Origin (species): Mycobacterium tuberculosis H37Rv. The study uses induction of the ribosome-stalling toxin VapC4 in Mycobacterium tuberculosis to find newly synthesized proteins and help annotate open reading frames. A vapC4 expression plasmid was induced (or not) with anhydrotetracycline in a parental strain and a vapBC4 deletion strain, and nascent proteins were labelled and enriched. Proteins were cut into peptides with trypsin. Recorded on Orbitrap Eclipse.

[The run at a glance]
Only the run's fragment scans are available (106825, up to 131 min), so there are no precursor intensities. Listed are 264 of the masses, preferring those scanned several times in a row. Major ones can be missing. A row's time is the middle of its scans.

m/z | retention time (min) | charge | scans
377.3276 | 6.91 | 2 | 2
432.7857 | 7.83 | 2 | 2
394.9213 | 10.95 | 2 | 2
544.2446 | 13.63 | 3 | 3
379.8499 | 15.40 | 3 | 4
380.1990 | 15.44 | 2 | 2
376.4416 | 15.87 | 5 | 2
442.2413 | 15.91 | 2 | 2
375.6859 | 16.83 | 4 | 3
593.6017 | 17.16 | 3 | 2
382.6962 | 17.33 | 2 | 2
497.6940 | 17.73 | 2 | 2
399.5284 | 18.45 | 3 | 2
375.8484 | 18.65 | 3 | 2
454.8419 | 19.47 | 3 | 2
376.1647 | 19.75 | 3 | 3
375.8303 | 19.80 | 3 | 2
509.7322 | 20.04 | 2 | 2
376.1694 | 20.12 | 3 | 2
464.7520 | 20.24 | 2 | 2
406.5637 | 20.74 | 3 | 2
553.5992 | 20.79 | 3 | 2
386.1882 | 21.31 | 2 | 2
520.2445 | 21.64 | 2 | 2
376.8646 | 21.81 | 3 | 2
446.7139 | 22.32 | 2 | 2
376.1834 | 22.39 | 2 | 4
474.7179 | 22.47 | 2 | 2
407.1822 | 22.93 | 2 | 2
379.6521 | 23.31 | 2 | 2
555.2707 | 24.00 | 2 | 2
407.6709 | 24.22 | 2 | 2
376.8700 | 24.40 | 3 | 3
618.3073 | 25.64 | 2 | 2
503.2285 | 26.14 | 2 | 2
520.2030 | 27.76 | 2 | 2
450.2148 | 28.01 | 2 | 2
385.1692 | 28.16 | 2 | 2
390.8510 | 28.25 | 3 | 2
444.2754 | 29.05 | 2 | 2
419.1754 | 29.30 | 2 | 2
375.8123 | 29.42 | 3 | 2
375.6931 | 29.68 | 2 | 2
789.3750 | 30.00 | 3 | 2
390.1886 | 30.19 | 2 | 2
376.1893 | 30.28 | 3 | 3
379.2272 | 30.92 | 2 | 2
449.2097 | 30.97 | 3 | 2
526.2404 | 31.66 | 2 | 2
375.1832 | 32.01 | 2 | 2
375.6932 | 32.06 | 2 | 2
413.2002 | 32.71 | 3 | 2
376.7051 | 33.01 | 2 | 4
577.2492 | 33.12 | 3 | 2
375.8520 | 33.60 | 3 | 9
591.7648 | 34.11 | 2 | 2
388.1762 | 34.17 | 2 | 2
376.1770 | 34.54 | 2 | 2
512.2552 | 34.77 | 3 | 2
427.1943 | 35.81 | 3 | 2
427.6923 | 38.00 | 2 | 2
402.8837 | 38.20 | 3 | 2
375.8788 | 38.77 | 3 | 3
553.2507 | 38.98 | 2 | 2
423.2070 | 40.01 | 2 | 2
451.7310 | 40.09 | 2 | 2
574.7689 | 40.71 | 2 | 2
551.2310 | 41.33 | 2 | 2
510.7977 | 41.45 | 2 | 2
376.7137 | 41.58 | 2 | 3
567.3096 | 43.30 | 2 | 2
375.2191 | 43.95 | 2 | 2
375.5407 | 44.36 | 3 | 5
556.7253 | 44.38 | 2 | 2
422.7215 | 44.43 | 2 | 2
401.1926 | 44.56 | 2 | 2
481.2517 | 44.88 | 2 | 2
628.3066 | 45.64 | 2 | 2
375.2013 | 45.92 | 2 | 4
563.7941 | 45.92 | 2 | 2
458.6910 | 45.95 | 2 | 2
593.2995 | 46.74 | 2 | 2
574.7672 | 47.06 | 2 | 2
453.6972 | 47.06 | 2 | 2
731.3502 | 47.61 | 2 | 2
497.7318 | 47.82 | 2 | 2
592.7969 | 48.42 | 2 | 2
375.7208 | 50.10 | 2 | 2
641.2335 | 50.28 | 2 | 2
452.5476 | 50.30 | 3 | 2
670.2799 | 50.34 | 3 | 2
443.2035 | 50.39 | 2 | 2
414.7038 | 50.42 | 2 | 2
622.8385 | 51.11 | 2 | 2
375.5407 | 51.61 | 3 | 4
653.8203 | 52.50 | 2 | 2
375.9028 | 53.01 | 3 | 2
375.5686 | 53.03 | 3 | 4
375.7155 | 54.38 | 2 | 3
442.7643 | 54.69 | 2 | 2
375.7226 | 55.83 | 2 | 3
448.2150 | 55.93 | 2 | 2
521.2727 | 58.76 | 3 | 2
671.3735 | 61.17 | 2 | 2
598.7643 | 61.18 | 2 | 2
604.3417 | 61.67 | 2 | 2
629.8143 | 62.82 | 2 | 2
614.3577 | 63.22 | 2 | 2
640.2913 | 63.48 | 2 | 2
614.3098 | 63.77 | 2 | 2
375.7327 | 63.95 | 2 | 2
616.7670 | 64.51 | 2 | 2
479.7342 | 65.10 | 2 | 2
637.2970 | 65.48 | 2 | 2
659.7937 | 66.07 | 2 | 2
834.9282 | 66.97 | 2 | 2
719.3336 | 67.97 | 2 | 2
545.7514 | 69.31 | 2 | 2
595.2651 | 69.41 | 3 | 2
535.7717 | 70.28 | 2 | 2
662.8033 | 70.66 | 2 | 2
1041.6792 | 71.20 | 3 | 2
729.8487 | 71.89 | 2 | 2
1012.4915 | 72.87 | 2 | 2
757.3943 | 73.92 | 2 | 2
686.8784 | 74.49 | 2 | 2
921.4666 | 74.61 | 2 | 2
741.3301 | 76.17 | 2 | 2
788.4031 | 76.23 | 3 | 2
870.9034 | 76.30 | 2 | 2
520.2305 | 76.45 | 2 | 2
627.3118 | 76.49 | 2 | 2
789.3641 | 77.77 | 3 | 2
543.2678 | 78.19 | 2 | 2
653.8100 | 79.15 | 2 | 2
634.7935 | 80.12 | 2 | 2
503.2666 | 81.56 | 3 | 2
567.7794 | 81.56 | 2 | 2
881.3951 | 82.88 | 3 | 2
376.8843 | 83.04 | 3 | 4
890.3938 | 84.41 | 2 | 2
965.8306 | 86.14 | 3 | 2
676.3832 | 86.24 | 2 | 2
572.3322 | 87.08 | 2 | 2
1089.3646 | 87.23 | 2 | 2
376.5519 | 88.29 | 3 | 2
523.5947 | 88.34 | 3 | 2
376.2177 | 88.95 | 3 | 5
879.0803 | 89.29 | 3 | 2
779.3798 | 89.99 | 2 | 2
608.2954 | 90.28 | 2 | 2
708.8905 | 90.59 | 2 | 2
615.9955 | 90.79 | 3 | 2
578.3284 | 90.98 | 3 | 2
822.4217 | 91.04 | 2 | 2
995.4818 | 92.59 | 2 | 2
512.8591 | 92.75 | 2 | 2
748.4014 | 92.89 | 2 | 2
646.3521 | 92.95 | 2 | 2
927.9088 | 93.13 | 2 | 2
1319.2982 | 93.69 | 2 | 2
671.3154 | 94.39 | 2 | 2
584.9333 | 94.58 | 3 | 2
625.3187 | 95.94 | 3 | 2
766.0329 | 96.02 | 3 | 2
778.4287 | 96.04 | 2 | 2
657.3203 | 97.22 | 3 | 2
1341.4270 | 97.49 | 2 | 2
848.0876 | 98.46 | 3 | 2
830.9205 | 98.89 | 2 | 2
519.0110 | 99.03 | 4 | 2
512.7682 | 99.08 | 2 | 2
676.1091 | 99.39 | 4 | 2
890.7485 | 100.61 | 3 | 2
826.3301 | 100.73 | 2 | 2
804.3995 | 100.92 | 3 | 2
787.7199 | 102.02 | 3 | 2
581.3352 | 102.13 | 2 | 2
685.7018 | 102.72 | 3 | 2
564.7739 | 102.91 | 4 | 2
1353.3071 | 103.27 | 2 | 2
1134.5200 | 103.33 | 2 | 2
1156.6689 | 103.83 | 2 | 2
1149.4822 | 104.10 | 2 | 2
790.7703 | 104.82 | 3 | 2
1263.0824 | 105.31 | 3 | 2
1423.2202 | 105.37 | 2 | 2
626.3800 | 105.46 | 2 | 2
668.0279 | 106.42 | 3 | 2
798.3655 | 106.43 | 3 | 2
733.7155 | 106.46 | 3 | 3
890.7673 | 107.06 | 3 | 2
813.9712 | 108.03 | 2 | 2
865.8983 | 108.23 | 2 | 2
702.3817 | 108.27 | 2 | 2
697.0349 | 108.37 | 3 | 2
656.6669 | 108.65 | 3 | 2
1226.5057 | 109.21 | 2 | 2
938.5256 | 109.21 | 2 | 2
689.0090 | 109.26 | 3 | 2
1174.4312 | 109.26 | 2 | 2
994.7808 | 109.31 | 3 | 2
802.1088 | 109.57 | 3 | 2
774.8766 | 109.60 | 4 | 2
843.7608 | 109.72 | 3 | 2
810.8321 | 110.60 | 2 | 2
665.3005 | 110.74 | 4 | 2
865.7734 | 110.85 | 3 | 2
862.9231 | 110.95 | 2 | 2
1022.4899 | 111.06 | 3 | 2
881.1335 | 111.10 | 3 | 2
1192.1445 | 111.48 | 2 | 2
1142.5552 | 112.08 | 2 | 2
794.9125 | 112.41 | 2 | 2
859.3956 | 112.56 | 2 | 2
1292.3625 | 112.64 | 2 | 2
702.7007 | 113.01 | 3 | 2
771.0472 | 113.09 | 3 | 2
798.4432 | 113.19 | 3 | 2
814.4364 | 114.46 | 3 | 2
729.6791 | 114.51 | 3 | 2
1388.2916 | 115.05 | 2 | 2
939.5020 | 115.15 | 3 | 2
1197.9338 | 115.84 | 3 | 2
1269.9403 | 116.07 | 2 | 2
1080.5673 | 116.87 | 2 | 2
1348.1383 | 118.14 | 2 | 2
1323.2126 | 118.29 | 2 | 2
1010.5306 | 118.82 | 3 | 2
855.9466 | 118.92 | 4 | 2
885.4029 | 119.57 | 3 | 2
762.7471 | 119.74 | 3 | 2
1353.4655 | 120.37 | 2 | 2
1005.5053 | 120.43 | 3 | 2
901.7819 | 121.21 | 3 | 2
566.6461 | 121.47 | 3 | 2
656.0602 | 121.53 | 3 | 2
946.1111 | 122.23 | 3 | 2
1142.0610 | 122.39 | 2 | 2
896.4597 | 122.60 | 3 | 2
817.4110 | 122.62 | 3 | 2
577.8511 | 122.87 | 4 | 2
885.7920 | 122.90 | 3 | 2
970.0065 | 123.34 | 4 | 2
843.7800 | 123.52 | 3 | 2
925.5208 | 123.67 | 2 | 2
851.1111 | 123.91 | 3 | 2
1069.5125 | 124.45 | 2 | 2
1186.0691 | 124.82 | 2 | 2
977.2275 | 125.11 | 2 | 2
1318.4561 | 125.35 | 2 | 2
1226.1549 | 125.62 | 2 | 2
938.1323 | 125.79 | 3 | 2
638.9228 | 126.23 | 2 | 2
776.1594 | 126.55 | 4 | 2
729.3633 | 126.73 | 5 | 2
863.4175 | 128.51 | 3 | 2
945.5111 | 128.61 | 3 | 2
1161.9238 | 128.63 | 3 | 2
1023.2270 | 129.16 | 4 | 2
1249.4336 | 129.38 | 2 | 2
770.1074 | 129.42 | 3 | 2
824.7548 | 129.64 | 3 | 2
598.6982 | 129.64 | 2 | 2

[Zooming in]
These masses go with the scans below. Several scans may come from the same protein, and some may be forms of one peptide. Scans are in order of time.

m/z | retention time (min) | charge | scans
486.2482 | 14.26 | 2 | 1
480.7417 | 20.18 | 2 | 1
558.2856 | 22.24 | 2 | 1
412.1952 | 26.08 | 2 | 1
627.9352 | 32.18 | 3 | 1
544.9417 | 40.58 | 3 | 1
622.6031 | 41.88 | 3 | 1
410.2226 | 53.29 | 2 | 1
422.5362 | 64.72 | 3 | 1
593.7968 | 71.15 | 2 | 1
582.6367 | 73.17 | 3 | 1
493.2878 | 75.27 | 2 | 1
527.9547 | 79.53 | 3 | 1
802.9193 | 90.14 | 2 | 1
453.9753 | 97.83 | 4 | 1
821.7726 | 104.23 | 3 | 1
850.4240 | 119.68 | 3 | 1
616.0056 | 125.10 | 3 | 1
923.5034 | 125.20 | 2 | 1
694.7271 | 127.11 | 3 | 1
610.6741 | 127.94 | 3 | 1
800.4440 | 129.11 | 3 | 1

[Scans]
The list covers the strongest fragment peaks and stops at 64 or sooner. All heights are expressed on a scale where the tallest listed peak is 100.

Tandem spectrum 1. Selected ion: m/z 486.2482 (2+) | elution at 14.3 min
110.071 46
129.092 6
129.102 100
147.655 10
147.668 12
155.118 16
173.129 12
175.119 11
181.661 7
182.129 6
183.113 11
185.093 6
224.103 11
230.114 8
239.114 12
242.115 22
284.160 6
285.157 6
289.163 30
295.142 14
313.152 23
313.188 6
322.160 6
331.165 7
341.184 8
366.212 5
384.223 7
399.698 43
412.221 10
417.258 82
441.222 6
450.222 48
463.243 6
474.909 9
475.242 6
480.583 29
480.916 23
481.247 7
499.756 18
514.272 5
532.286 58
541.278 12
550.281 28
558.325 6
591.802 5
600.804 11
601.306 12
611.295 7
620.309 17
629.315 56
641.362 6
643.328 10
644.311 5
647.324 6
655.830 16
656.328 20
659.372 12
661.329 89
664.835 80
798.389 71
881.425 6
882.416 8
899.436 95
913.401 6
Annotation: -
Sequence: unidentified

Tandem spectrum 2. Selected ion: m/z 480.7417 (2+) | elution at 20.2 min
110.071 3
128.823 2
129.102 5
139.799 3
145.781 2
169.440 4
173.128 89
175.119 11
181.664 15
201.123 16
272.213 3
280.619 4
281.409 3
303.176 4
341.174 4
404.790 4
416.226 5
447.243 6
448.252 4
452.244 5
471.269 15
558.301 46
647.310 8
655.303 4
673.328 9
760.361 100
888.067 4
Annotation: 175.12 (y1 +R); 303.18 (y2 +Q); 471.27 (y4 +PA); 558.30 (y5 +S); 673.33 (y6 +D); 760.36 (y7 +S); 201.12 (b2 +TV); 173.13 (a2)
Sequence: TVSDSPAQR (0.99)

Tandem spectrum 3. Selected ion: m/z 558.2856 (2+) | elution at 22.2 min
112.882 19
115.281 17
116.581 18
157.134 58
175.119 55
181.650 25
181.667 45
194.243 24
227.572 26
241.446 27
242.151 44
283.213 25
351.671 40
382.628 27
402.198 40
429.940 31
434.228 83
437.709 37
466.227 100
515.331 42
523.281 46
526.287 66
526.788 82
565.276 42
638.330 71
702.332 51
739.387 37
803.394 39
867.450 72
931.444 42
Annotation: 175.12 (y1 +R); 565.28 (y5); 702.33 (y6 +H); 351.67 (y6++); 803.39 (y7 +T); 402.20 (y7++); 437.71 (y8++ +A); 931.44 (y9 +G); 466.23 (y9++); 242.15 (b3 +ALG); 739.39 (y7-CH4SO); 867.45 (y9-CH4SO); 434.23 (y9-CH4SO++); 157.13 (a2); 526.29 (precursor-CH4SO++); 526.79 (precursor-CH4SO++ M+1)
Sequence: ALGATHAM(ox)ATR (0.99)

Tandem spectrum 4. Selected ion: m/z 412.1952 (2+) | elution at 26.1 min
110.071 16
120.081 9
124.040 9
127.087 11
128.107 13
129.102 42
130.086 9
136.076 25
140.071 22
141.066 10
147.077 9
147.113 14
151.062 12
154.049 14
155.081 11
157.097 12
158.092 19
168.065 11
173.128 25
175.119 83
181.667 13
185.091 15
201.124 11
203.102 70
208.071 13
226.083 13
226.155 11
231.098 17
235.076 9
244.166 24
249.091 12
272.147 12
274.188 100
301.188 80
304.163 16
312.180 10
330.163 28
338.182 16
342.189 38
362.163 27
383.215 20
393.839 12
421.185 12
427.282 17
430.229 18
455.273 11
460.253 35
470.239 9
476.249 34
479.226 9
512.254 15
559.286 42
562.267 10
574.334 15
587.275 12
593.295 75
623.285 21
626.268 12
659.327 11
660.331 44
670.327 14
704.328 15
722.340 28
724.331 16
Annotation: 147.11 (y1 +K); 244.17 (y2 +P); 301.19 (y3 +G); 430.23 (y4 +E); 593.30 (y5 +Y); 722.34 (y6 +E); 231.10 (b2 +TE); 129.10 (y1-H2O); 130.09 (y1-NH3); 226.16 (y2-H2O); 704.33 (y6-H2O); 203.10 (a2); 136.08 (imm Y)
Sequence: TEYEGPK (0.99)

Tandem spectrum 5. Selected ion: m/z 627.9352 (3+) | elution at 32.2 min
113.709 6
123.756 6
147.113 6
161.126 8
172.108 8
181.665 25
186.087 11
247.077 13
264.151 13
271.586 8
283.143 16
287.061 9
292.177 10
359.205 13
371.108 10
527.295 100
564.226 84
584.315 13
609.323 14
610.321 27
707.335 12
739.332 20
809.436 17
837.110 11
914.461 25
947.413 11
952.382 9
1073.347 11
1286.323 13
Annotation: 359.21 (y3 +PSR); 527.30 (y5 +PA); 264.15 (y5++); 809.44 (y8 +PGQ); 739.33 (y14++); 247.08 (b2 +MD); 707.34 (y14-CH4SO++); 283.14 (int. PGQ)
Sequence: MDGTPGHDDM(ox)PGQPAPSR (0.90)

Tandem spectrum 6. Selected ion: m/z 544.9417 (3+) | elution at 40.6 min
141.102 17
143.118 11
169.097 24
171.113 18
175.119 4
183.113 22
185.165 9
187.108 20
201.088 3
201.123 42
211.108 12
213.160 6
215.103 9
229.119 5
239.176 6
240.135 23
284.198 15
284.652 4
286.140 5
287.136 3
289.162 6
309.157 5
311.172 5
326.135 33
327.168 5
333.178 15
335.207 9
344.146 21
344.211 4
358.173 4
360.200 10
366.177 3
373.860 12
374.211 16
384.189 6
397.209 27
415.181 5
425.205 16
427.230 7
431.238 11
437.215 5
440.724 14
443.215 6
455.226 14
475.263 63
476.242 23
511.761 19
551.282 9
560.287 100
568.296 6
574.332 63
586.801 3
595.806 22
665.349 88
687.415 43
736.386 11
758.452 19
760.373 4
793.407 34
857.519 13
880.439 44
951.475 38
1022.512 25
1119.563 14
Annotation: 175.12 (y1 +R); 289.16 (y3 +GG); 360.20 (y4 +A); 431.24 (y5 +A); 568.30 (y6 +H); 284.65 (y6++); 665.35 (y7 +P); 333.18 (y7++); 736.39 (y8 +A); 793.41 (y9 +G); 397.21 (y9++); 880.44 (y10 +S); 440.72 (y10++); 951.48 (y11 +A); 476.24 (y11++); 1022.51 (y12 +A); 511.76 (y12++); 1119.56 (y13 +P); 560.29 (y13++); 595.81 (y14++ +A); 229.12 (b2 +EV); 344.15 (b3 +D); 443.22 (b4 +V); 551.28 (y13-H2O++); 586.80 (y14-H2O++); 211.11 (b2-H2O); 326.14 (b3-H2O); 425.21 (b4-H2O); 201.12 (a2); 141.10 (int. AP-CO); 143.12 (int. VA-CO); 169.10 (int. AP); 171.11 (int. VA); 187.11 (int. VD-CO); 215.10 (int. VD); 240.14 (int. APA); 286.14 (int. DVA); 287.14 (int. AASG); 311.17 (int. APAA); 327.17 (int. PAAS); 384.19 (int. PAASG); 455.23 (int. PAASGA)
Sequence: EVDVAPAASGAPHAAGGR (0.99)

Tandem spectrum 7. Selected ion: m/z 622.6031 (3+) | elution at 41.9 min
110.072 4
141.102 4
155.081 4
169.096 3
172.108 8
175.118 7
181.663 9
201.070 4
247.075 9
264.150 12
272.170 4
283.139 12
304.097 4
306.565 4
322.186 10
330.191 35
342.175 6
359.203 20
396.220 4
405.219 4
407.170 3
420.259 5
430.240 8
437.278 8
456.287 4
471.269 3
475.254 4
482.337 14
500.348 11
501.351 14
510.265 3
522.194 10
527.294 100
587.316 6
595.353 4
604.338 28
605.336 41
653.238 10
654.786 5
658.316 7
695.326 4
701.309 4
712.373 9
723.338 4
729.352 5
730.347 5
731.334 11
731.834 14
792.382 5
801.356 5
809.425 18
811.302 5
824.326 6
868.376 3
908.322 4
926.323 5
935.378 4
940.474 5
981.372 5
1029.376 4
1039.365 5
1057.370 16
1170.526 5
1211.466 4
Relative to scan 5, the neutral mass is about 16.00 Da lighter. Recurring here: scan 5's b2, y3, y5, y5++ and y8. Shifted by that mass, divided by the ion's charge: scan 5's y14++ to 731.33.
Annotation: 175.12 (y1 +R); 359.20 (y3 +PS); 430.24 (y4 +A); 527.29 (y5 +P); 264.15 (y5++); 712.37 (y7 +GQ); 809.43 (y8 +P); 405.22 (y8++); 940.47 (y9 +M); 1170.53 (y11 +DD); 731.33 (y14++ +PGH); 247.08 (b2 +MD); 304.10 (b3 +G); 811.30 (b8); 926.32 (b9 +D); 1057.37 (b10 +M); 342.18 (y3-NH3); 510.27 (y5-NH3); 801.36 (y16-H2O++); 908.32 (b9-H2O); 1039.37 (b10-H2O); 1029.38 (a10); 141.10 (int. PA-CO); 155.08 (int. PG); 169.10 (int. PA); 283.14 (int. PGQ); 407.17 (int. PGHD); 522.19 (int. PGHDD); 653.24 (int. PGHDDM); 110.07 (imm H); 731.83 (y14++ M+1)
Sequence: MDGTPGHDDMPGQPAPSR (0.99)

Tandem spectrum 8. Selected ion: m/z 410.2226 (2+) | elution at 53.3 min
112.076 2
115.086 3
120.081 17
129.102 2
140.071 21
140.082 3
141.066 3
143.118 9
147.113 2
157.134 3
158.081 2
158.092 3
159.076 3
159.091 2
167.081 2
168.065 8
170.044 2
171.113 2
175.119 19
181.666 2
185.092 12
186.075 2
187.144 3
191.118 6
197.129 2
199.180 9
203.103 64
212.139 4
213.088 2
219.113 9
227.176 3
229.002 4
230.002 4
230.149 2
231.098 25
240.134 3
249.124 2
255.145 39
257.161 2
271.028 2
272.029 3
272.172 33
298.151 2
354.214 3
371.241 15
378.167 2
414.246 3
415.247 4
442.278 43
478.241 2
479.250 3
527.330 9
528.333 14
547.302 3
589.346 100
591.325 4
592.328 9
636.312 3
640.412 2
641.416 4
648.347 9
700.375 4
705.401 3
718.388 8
Annotation: 175.12 (y1 +R); 272.17 (y2 +P); 371.24 (y3 +V); 442.28 (y4 +A); 589.35 (y5 +F); 718.39 (y6 +E); 231.10 (b2 +TE); 378.17 (b3 +F); 158.09 (y1-NH3); 255.15 (y2-NH3); 354.21 (y3-NH3); 700.38 (y6-H2O); 213.09 (b2-H2O); 203.10 (a2); 143.12 (int. AV-CO); 171.11 (int. AV); 191.12 (int. FA-CO); 197.13 (int. VP); 219.11 (int. FA); 120.08 (imm F)
Sequence: TEFAVPR (0.99)

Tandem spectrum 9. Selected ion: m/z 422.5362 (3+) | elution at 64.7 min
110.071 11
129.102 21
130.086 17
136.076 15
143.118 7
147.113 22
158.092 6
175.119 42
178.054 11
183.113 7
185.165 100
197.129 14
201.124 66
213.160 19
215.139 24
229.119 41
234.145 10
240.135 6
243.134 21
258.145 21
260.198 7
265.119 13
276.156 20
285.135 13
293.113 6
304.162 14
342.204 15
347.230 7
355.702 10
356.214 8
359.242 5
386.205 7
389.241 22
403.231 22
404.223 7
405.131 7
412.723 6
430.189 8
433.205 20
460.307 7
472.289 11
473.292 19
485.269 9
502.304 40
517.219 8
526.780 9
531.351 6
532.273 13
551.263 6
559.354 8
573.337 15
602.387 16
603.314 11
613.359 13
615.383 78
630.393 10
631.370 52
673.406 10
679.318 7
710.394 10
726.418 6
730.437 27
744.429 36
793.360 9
Annotation: 175.12 (y1 +R); 304.16 (y2 +E); 433.21 (y3 +E); 532.27 (y4 +V); 603.31 (y5 +A); 285.14 (b2 +HF); 158.09 (y1-NH3); 430.19 (b3-H2O); 517.22 (b4-H2O); 110.07 (imm H); 136.08 (imm Y)
Sequence: HFYSQAVEER (0.90)
Another precursor seems to contribute: VELVLDR, 2+, precursor 422.25. Ions: 229.12 (b2); 342.20 (b3); 403.23 (y3); 615.38 (y5); 744.43 (y6)

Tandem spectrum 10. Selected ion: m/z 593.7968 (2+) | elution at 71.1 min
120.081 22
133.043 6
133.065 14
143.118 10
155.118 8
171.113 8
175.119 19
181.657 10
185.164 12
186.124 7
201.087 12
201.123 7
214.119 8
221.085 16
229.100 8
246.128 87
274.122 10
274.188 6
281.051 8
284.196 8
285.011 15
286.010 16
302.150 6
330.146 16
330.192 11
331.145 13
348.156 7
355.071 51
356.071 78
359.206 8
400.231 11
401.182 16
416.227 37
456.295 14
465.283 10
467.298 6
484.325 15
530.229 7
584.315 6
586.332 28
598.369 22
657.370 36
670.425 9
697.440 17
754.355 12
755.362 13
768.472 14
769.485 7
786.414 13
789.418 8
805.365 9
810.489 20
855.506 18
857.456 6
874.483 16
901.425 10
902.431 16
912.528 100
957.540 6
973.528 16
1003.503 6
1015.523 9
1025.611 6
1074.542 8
Annotation: 175.12 (y1 +R); 359.21 (y3 +PS); 416.23 (y4 +G); 586.33 (y6 +GI); 657.37 (y7 +A); 786.41 (y8 +E); 857.46 (y9 +A); 330.15 (b3 +(pyro)-QAF); 401.18 (b4 +A); 530.23 (b5 +E); 754.36 (b8-NH3); 302.15 (a3); 348.16 (int. FAE); 120.08 (imm F)
Sequence: (pyro)-QAFAEAGIGPSR (0.99)
Another precursor seems to contribute: C(cam)LGSAVNPVLR, 2+, precursor 593.32. Ions: 274.12 (b2); 331.15 (b3); 484.33 (y4); 598.37 (y5); 697.44 (y6); 768.47 (y7); 855.51 (y8); 912.53 (y9); 1025.61 (y10)

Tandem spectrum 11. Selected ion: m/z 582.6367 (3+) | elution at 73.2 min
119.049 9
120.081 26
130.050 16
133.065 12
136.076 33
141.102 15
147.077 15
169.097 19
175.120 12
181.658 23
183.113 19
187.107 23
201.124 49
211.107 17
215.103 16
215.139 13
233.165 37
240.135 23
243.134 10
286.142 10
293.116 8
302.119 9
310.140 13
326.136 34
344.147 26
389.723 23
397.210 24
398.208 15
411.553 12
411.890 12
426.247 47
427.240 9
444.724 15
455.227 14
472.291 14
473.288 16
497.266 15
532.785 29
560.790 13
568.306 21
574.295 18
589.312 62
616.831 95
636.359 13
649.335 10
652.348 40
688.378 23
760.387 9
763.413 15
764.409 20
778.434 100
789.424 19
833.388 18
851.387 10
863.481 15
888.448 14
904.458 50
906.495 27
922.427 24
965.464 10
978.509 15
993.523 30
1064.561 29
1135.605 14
Against scan 6, the neutral mass is about 113.09 Da heavier. The peaks in common include that scan's b3. Moved by the same mass, divided by the ion's charge: scan 6's y4 to 473.29 (y5 here), y7 to 778.43 (y8 here), y7++ to 389.72 (y8++ here), y9 to 906.50 (y10 here), y10 to 993.52 (y11 here).
Annotation: 473.29 (y5); 778.43 (y8 +PHA); 389.72 (y8++); 906.50 (y10 +GA); 993.52 (y11 +S); 497.27 (y11++); 1064.56 (y12 +A); 532.79 (y12++); 1135.61 (y13 +A); 568.31 (y13++); 616.83 (y14++ +P); 652.35 (y15++ +A); 344.15 (b3 +EVD); 211.11 (b2-H2O); 326.14 (b3-H2O); 201.12 (a2); 240.14 (int. APA); 286.14 (int. DVA); 455.23 (int. PAASGA)
Sequence: EVDVAPAASGAPHAAGGRL (0.99)
Another precursor seems to contribute: LFDTVYPPGR, 2+, precursor 582.81. Ions: 175.12 (y1); 426.25 (y4); 589.31 (y5); 688.38 (y6); 789.42 (y7); 904.46 (y8)

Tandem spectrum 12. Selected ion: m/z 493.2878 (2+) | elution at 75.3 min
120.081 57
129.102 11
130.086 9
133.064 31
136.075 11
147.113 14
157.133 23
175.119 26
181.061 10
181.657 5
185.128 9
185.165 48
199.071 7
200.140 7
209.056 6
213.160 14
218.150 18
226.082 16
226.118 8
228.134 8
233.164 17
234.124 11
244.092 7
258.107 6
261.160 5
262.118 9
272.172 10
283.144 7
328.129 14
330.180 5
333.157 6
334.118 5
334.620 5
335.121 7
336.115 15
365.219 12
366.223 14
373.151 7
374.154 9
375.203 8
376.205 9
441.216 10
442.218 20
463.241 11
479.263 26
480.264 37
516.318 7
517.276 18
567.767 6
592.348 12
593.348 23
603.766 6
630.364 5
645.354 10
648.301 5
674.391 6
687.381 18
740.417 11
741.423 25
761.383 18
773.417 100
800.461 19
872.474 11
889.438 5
Annotation: 175.12 (y1 +R); 516.32 (y4 +LID); 645.35 (y5 +E); 773.42 (y7 +GA); 872.47 (y8 +V); 213.16 (b2 +LV); 185.17 (a2); 228.13 (int. VGA); 258.11 (int. GAE)
Sequence: LVGAELIDR (0.85)

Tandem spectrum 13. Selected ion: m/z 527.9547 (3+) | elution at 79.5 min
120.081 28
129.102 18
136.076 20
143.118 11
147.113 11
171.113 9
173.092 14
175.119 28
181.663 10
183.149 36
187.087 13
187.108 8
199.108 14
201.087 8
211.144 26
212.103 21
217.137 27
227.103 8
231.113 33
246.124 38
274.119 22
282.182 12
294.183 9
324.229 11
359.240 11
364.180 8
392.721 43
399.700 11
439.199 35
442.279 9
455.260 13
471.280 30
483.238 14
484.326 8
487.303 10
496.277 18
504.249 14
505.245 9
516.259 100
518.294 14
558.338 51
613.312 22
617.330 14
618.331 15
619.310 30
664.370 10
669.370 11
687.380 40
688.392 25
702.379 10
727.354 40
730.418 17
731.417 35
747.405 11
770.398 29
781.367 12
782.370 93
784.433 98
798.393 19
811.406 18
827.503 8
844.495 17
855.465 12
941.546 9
Annotation: 147.11 (y1 +K); 518.29 (y6); 688.39 (y8 +GL); 201.09 (b2 +AE); 129.10 (y1-H2O); 747.41 (y16-NH3++); 173.09 (a2)
Sequence: AEPLAVDPTGLSAAAAK (0.90)
Another precursor seems to contribute: RFPDPNAPEAQAIR, 3+, precursor 527.94. Ions: 175.12 (y1); 359.24 (y3); 516.26 (b4); 558.34 (y5); 613.31 (b5); 687.38 (y6); 727.35 (b6); 784.43 (y7); 798.39 (b7); 855.47 (y8)

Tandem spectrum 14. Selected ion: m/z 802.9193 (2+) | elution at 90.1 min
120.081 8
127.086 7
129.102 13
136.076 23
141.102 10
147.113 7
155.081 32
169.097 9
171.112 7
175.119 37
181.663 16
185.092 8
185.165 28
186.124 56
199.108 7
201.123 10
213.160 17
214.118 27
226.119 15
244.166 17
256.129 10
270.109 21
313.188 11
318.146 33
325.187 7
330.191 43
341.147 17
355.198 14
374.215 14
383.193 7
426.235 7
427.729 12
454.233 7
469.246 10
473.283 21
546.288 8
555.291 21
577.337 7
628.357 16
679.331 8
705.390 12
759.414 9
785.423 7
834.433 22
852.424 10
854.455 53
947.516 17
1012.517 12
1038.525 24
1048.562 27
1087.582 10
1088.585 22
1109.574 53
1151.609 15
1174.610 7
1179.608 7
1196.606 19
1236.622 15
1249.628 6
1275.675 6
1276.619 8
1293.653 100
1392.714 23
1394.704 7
Annotation: 175.12 (y1 +R); 374.22 (y4 +AAG); 852.42 (y8); 1038.53 (y10 +SV); 1151.61 (y11 +I); 169.10 (b2 +AP); 226.12 (b3 +G); 341.15 (b4 +D); 454.23 (b5 +I); 854.46 (b9); 141.10 (a2); 426.24 (a5); 270.11 (int. PGD); 383.19 (int. PGDI); 136.08 (imm Y)
Sequence: APGDIISVTYVDAAGR (0.98)
Another precursor seems to contribute: NVVGGMTLEQTLTSR, 2+, precursor 803.42. Ions: 214.12 (b2); 313.19 (b3); 705.39 (y6); 834.43 (y7); 947.52 (y8); 1048.56 (y9); 1179.61 (y10); 1236.62 (y11); 1293.65 (y12); 1392.71 (y13)

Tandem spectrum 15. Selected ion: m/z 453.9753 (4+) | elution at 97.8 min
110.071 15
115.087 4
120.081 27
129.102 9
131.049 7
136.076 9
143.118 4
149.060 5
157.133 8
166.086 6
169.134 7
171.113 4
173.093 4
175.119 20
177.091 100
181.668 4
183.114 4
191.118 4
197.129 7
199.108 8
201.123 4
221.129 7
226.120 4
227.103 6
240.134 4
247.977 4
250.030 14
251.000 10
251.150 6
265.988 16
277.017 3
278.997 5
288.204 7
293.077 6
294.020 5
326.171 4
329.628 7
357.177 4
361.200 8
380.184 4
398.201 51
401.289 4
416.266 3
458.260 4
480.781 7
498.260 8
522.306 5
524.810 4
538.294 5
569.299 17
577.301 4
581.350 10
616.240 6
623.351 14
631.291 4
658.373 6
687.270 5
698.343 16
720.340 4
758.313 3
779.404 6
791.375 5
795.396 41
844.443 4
Annotation: 175.12 (y1 +R); 361.20 (y2 +W); 498.26 (y3 +H); 569.30 (y4 +A); 698.34 (y5 +E); 795.40 (y6 +P); 398.20 (y6++); 110.07 (imm H)
Sequence: NPDHLDAAAIPEAHWR (0.90)

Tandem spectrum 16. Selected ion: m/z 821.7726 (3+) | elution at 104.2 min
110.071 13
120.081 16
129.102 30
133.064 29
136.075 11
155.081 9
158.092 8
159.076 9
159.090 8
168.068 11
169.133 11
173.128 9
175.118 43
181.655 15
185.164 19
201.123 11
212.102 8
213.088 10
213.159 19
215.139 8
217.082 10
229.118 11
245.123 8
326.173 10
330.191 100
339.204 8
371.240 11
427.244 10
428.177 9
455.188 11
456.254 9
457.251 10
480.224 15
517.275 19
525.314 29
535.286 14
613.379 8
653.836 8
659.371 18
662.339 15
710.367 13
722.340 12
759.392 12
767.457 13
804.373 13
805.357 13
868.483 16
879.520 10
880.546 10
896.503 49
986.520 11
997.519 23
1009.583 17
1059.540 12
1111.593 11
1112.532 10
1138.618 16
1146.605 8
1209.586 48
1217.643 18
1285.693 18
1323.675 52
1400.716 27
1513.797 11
Annotation: 175.12 (y1 +R); 371.24 (y3 +PV); 613.38 (y6 +GGK); 896.50 (y8 +PW); 1111.59 (y10 +NT); 1323.68 (y12 +PD); 662.34 (y12++); 159.08 (b2 +TG); 158.09 (y1-NH3); 1209.59 (y11-NH3); 653.84 (y12-NH3++); 710.37 (y13-NH3++); 455.19 (b5-NH3); 428.18 (int. PDNT); 159.09 (imm W)
Sequence: TGQANLVEITLPDNTPWGGKPVR (0.90)

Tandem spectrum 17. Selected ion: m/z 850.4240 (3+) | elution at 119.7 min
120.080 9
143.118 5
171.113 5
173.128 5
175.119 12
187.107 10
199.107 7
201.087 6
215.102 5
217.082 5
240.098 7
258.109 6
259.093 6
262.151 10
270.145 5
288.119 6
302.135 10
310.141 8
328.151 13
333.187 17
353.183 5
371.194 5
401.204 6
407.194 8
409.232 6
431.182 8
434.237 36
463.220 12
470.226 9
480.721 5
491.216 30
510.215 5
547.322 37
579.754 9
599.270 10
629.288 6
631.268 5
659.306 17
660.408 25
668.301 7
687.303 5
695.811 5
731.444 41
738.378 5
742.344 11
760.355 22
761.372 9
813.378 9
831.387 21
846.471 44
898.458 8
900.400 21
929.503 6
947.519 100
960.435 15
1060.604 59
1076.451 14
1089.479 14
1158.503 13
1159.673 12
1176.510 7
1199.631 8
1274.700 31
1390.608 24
Annotation: 175.12 (y1 +R); 262.15 (y2 +S); 333.19 (y3 +A); 434.24 (y4 +T); 547.32 (y5 +L); 660.41 (y6 +L); 731.44 (y7 +A); 846.47 (y8 +D); 947.52 (y9 +T); 1060.60 (y10 +I); 1159.67 (y11 +V); 1274.70 (y12 +D); 199.11 (b2 +PT); 328.15 (b3 +E); 491.22 (b4 +Y); 659.31 (b6 +PA); 760.36 (b7 +T); 831.39 (b8 +A); 960.44 (b9 +E); 1089.48 (b10 +E); 1176.51 (b11 +S); 1390.61 (b13 +VD); 929.50 (y9-H2O); 310.14 (b3-H2O); 742.34 (b7-H2O); 813.38 (b8-H2O); 1158.50 (b11-H2O); 171.11 (a2); 463.22 (a4); 187.11 (int. SV); 201.09 (int. AE); 215.10 (int. VD); 217.08 (int. ES); 259.09 (int. EE); 270.15 (int. PAT); 288.12 (int. TDA); 302.14 (int. TAE); 401.20 (int. SVDV); 431.18 (int. TAEE); 470.23 (int. PATAE); 599.27 (int. PATAEE)
Sequence: PTEYPATAEESVDVITDALLTASR (0.99)

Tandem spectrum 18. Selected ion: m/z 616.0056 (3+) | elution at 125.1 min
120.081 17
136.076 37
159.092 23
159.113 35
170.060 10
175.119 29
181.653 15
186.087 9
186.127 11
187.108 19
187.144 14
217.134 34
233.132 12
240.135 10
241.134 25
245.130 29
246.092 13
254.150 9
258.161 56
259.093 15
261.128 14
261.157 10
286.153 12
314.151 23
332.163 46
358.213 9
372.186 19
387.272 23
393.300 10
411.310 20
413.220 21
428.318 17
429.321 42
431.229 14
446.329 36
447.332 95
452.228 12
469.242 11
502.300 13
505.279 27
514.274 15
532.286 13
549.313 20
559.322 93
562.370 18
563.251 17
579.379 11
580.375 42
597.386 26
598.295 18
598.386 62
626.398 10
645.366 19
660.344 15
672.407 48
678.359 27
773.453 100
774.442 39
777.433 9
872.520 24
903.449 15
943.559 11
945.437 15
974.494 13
Annotation: 175.12 (y1 +R); 387.27 (y3 +LV); 502.30 (y4 +D); 559.32 (y5 +G); 672.41 (y6 +I); 773.45 (y7 +T); 872.52 (y8 +V); 943.56 (y9 +A); 261.13 (b2 +M(ox)L); 332.16 (b3 +A); 532.29 (b5 +SL); 645.37 (b6 +I); 903.45 (b8 +EE); 974.49 (b9 +A); 314.15 (b3-H2O); 514.27 (b5-H2O); 233.13 (a2)
Sequence: M(ox)LASLIEEAVTIGDLVR (0.99)

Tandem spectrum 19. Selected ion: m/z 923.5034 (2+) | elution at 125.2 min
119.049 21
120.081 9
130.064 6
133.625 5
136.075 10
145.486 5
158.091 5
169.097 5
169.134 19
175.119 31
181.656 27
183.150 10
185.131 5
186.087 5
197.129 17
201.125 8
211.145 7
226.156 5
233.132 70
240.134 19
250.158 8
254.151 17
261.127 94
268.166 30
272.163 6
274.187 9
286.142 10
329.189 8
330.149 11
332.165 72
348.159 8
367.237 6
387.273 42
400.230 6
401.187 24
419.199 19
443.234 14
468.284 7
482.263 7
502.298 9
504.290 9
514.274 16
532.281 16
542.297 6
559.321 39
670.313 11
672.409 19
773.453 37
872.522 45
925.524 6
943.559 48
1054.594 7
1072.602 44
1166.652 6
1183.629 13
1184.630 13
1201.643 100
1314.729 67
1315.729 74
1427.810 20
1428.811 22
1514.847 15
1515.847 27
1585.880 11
Same neutral mass as scan 18, at another charge and at about the same time. The peaks in common include scan 18's y1, y3, y4, y5, y6, y7, y8 and y9.
Annotation: 175.12 (y1 +R); 274.19 (y2 +V); 387.27 (y3 +L); 502.30 (y4 +D); 559.32 (y5 +G); 672.41 (y6 +I); 773.45 (y7 +T); 872.52 (y8 +V); 943.56 (y9 +A); 1072.60 (y10 +E); 1201.64 (y11 +E); 1314.73 (y12 +I); 1427.81 (y13 +L); 1514.85 (y14 +S); 1585.88 (y15 +A); 261.13 (b2 +M(ox)L); 332.17 (b3 +A); 419.20 (b4 +S); 532.28 (b5 +L); 158.09 (y1-NH3); 542.30 (y5-NH3); 1054.59 (y10-H2O); 1183.63 (y11-H2O); 197.13 (b2-CH4SO); 268.17 (b3-CH4SO); 401.19 (b4-H2O); 468.28 (b5-CH4SO); 514.27 (b5-H2O); 233.13 (a2); 185.13 (int. LA); 201.13 (int. SL); 254.15 (int. LAS-H2O); 272.16 (int. LAS); 286.14 (int. IGD); 1184.63 (y11-H2O M+1); 1315.73 (y12 M+1); 1428.81 (y13 M+1); 1515.85 (y14 M+1)
Sequence: M(ox)LASLIEEAVTIGDLVR (0.99)

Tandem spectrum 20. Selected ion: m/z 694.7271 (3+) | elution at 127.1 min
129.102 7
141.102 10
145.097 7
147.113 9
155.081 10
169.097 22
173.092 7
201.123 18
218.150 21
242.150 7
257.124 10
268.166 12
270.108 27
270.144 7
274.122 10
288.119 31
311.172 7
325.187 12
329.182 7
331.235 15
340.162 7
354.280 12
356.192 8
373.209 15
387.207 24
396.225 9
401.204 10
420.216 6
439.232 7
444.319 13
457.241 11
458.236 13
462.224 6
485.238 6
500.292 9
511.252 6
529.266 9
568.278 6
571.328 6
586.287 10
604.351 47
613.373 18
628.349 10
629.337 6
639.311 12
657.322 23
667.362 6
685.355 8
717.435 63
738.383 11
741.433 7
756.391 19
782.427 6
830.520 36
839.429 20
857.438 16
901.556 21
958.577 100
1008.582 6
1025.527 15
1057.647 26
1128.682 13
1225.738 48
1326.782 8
Annotation: 147.11 (y1 +K); 218.15 (y2 +A); 331.24 (y3 +L); 444.32 (y4 +L); 604.35 (y5 +C(cam)); 717.44 (y6 +L); 830.52 (y7 +L); 901.56 (y8 +A); 958.58 (y9 +G); 1057.65 (y10 +V); 1128.68 (y11 +A); 1225.74 (y12 +P); 613.37 (y12++); 1326.78 (y13 +T); 173.09 (b2 +AT); 288.12 (b3 +D); 401.20 (b4 +I); 529.27 (b6 +GA); 586.29 (b7 +G); 657.32 (b8 +A); 756.39 (b9 +V); 857.44 (b10 +T); 1025.53 (b12 +PA); 129.10 (y1-H2O); 201.12 (y2-NH3); 155.08 (b2-H2O); 270.11 (b3-H2O); 511.25 (b6-H2O); 568.28 (b7-H2O); 639.31 (b8-H2O); 738.38 (b9-H2O); 839.43 (b10-H2O); 145.10 (a2); 373.21 (a4); 141.10 (int. PA-CO); 169.10 (int. PA); 242.15 (int. IGA); 257.12 (int. GAGA); 268.17 (int. PAV); 270.14 (int. TPA); 274.12 (int. LC(cam)); 325.19 (int. PAVG); 329.18 (int. GAVT); 387.21 (int. LLC(cam)); 396.23 (int. PAVGA); 500.29 (int. LLC(cam)L)
Sequence: ATDIGAGAVTPAVGALLC(cam)LLAK (0.99)

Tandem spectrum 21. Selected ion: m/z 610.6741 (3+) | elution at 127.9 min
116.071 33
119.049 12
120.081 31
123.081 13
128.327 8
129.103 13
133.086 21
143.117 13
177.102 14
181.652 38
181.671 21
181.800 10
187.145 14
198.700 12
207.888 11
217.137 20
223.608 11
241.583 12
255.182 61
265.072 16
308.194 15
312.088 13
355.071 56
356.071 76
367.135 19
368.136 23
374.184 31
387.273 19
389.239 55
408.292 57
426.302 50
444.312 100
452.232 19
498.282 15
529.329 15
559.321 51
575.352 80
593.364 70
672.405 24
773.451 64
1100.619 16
Relative to scan 19, the neutral mass is about 15.99 Da lighter. Recurring here: scan 19's y3, y5, y6 and y7.
Annotation: 387.27 (y3 +LVR); 559.32 (y5 +GD); 672.41 (y6 +I); 773.45 (y7 +T); 498.28 (b5-H2O); 217.14 (a2)
Sequence: MLASLIEEAVTIGDLVR (0.90)

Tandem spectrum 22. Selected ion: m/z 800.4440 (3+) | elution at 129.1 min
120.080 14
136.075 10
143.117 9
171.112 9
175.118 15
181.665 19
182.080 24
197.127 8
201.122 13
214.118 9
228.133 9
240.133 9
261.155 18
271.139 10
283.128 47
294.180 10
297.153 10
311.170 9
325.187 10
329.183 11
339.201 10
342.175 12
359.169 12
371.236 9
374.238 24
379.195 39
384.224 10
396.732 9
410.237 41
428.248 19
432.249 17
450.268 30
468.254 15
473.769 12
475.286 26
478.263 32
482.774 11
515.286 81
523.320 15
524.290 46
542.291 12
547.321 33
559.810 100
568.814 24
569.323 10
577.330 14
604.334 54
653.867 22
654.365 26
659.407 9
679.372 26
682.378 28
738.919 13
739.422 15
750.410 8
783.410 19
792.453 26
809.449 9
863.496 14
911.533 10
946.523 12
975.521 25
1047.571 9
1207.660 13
Annotation: 182.08 (y1 +Y); 283.13 (y2 +T); 679.37 (b8); 792.45 (b9 +I); 863.50 (b10 +A); 1207.66 (b14); 946.52 (b11-H2O); 1047.57 (b12-H2O); 136.08 (imm Y)
Sequence: IPAPSAAAIATTAAVGISALAAGAVTY (0.60)

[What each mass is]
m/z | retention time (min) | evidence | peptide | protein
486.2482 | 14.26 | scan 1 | not assigned | -
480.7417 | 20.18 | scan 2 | TVSDSPAQR | Rv3661
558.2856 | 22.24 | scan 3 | ALGATHAM(ox)ATR | Rv3661
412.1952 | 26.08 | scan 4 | TEYEGPK | bfrB
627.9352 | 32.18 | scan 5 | MDGTPGHDDM(ox)PGQPAPSR | Rv1220c
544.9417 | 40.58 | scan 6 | EVDVAPAASGAPHAAGGR | bfrB
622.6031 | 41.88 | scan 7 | MDGTPGHDDMPGQPAPSR | Rv1220c
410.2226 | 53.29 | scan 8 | TEFAVPR | trkA
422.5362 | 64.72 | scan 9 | HFYSQAVEER | bfrB
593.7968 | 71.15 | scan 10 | (pyro)-QAFAEAGIGPSR | Rv1220c
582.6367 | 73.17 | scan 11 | EVDVAPAASGAPHAAGGRL | bfrB
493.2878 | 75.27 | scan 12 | LVGAELIDR | Probable transcriptional regulatory protein (P71672)
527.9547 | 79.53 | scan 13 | AEPLAVDPTGLSAAAAK | espJ
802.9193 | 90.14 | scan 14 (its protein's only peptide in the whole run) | APGDIISVTYVDAAGR | mmpS3 (rests on one peptide)
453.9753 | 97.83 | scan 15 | NPDHLDAAAIPEAHWR | trkA
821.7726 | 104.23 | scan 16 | TGQANLVEITLPDNTPWGGKPVR | trkA
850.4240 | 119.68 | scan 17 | PTEYPATAEESVDVITDALLTASR | Probable transcriptional regulatory protein (P71672)
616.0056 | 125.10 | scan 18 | M(ox)LASLIEEAVTIGDLVR | trkA
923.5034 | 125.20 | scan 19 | M(ox)LASLIEEAVTIGDLVR | trkA
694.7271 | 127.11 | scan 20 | ATDIGAGAVTPAVGALLC(cam)LLAK | Rv1220c
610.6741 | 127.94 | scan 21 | MLASLIEEAVTIGDLVR | trkA
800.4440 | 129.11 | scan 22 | IPAPSAAAIATTAAVGISALAAGAVTY (uncertain) | Rv3661, if the peptide is right

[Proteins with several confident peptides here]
- Scans 2 and 3: 2 peptides of Probable phosphatase Rv3661 (Rv3661, P9WGJ1). These scans cover residues 2-10 and 150-160 of its 287 residues. Scan 22 may belong here too.
- Scans 4, 6, 9 and 11: 4 peptides of Bacterioferritin BfrB (bfrB, P9WNE5). These scans cover residues 2-8, 47-56 and 163-181 of its 181 residues.
- Scans 5, 7, 10 and 20: 3 peptides of Probable O-methyltransferase Rv1220c (Rv1220c, P9WJZ7). These scans cover residues 1-18, 43-64 and 110-121 of its 224 residues.
- Scans 8, 15, 16, 18, 19 and 21: 4 peptides of Trk system potassium uptake protein TrkA (trkA, P9WFZ3). These scans cover residues 32-47, 87-93, 122-138 and 144-166 of its 220 residues.
- Scans 12 and 17: 2 peptides of Probable transcriptional regulatory protein (Rv1404, P71672). These scans cover residues 3-26 and 83-91 of its 160 residues.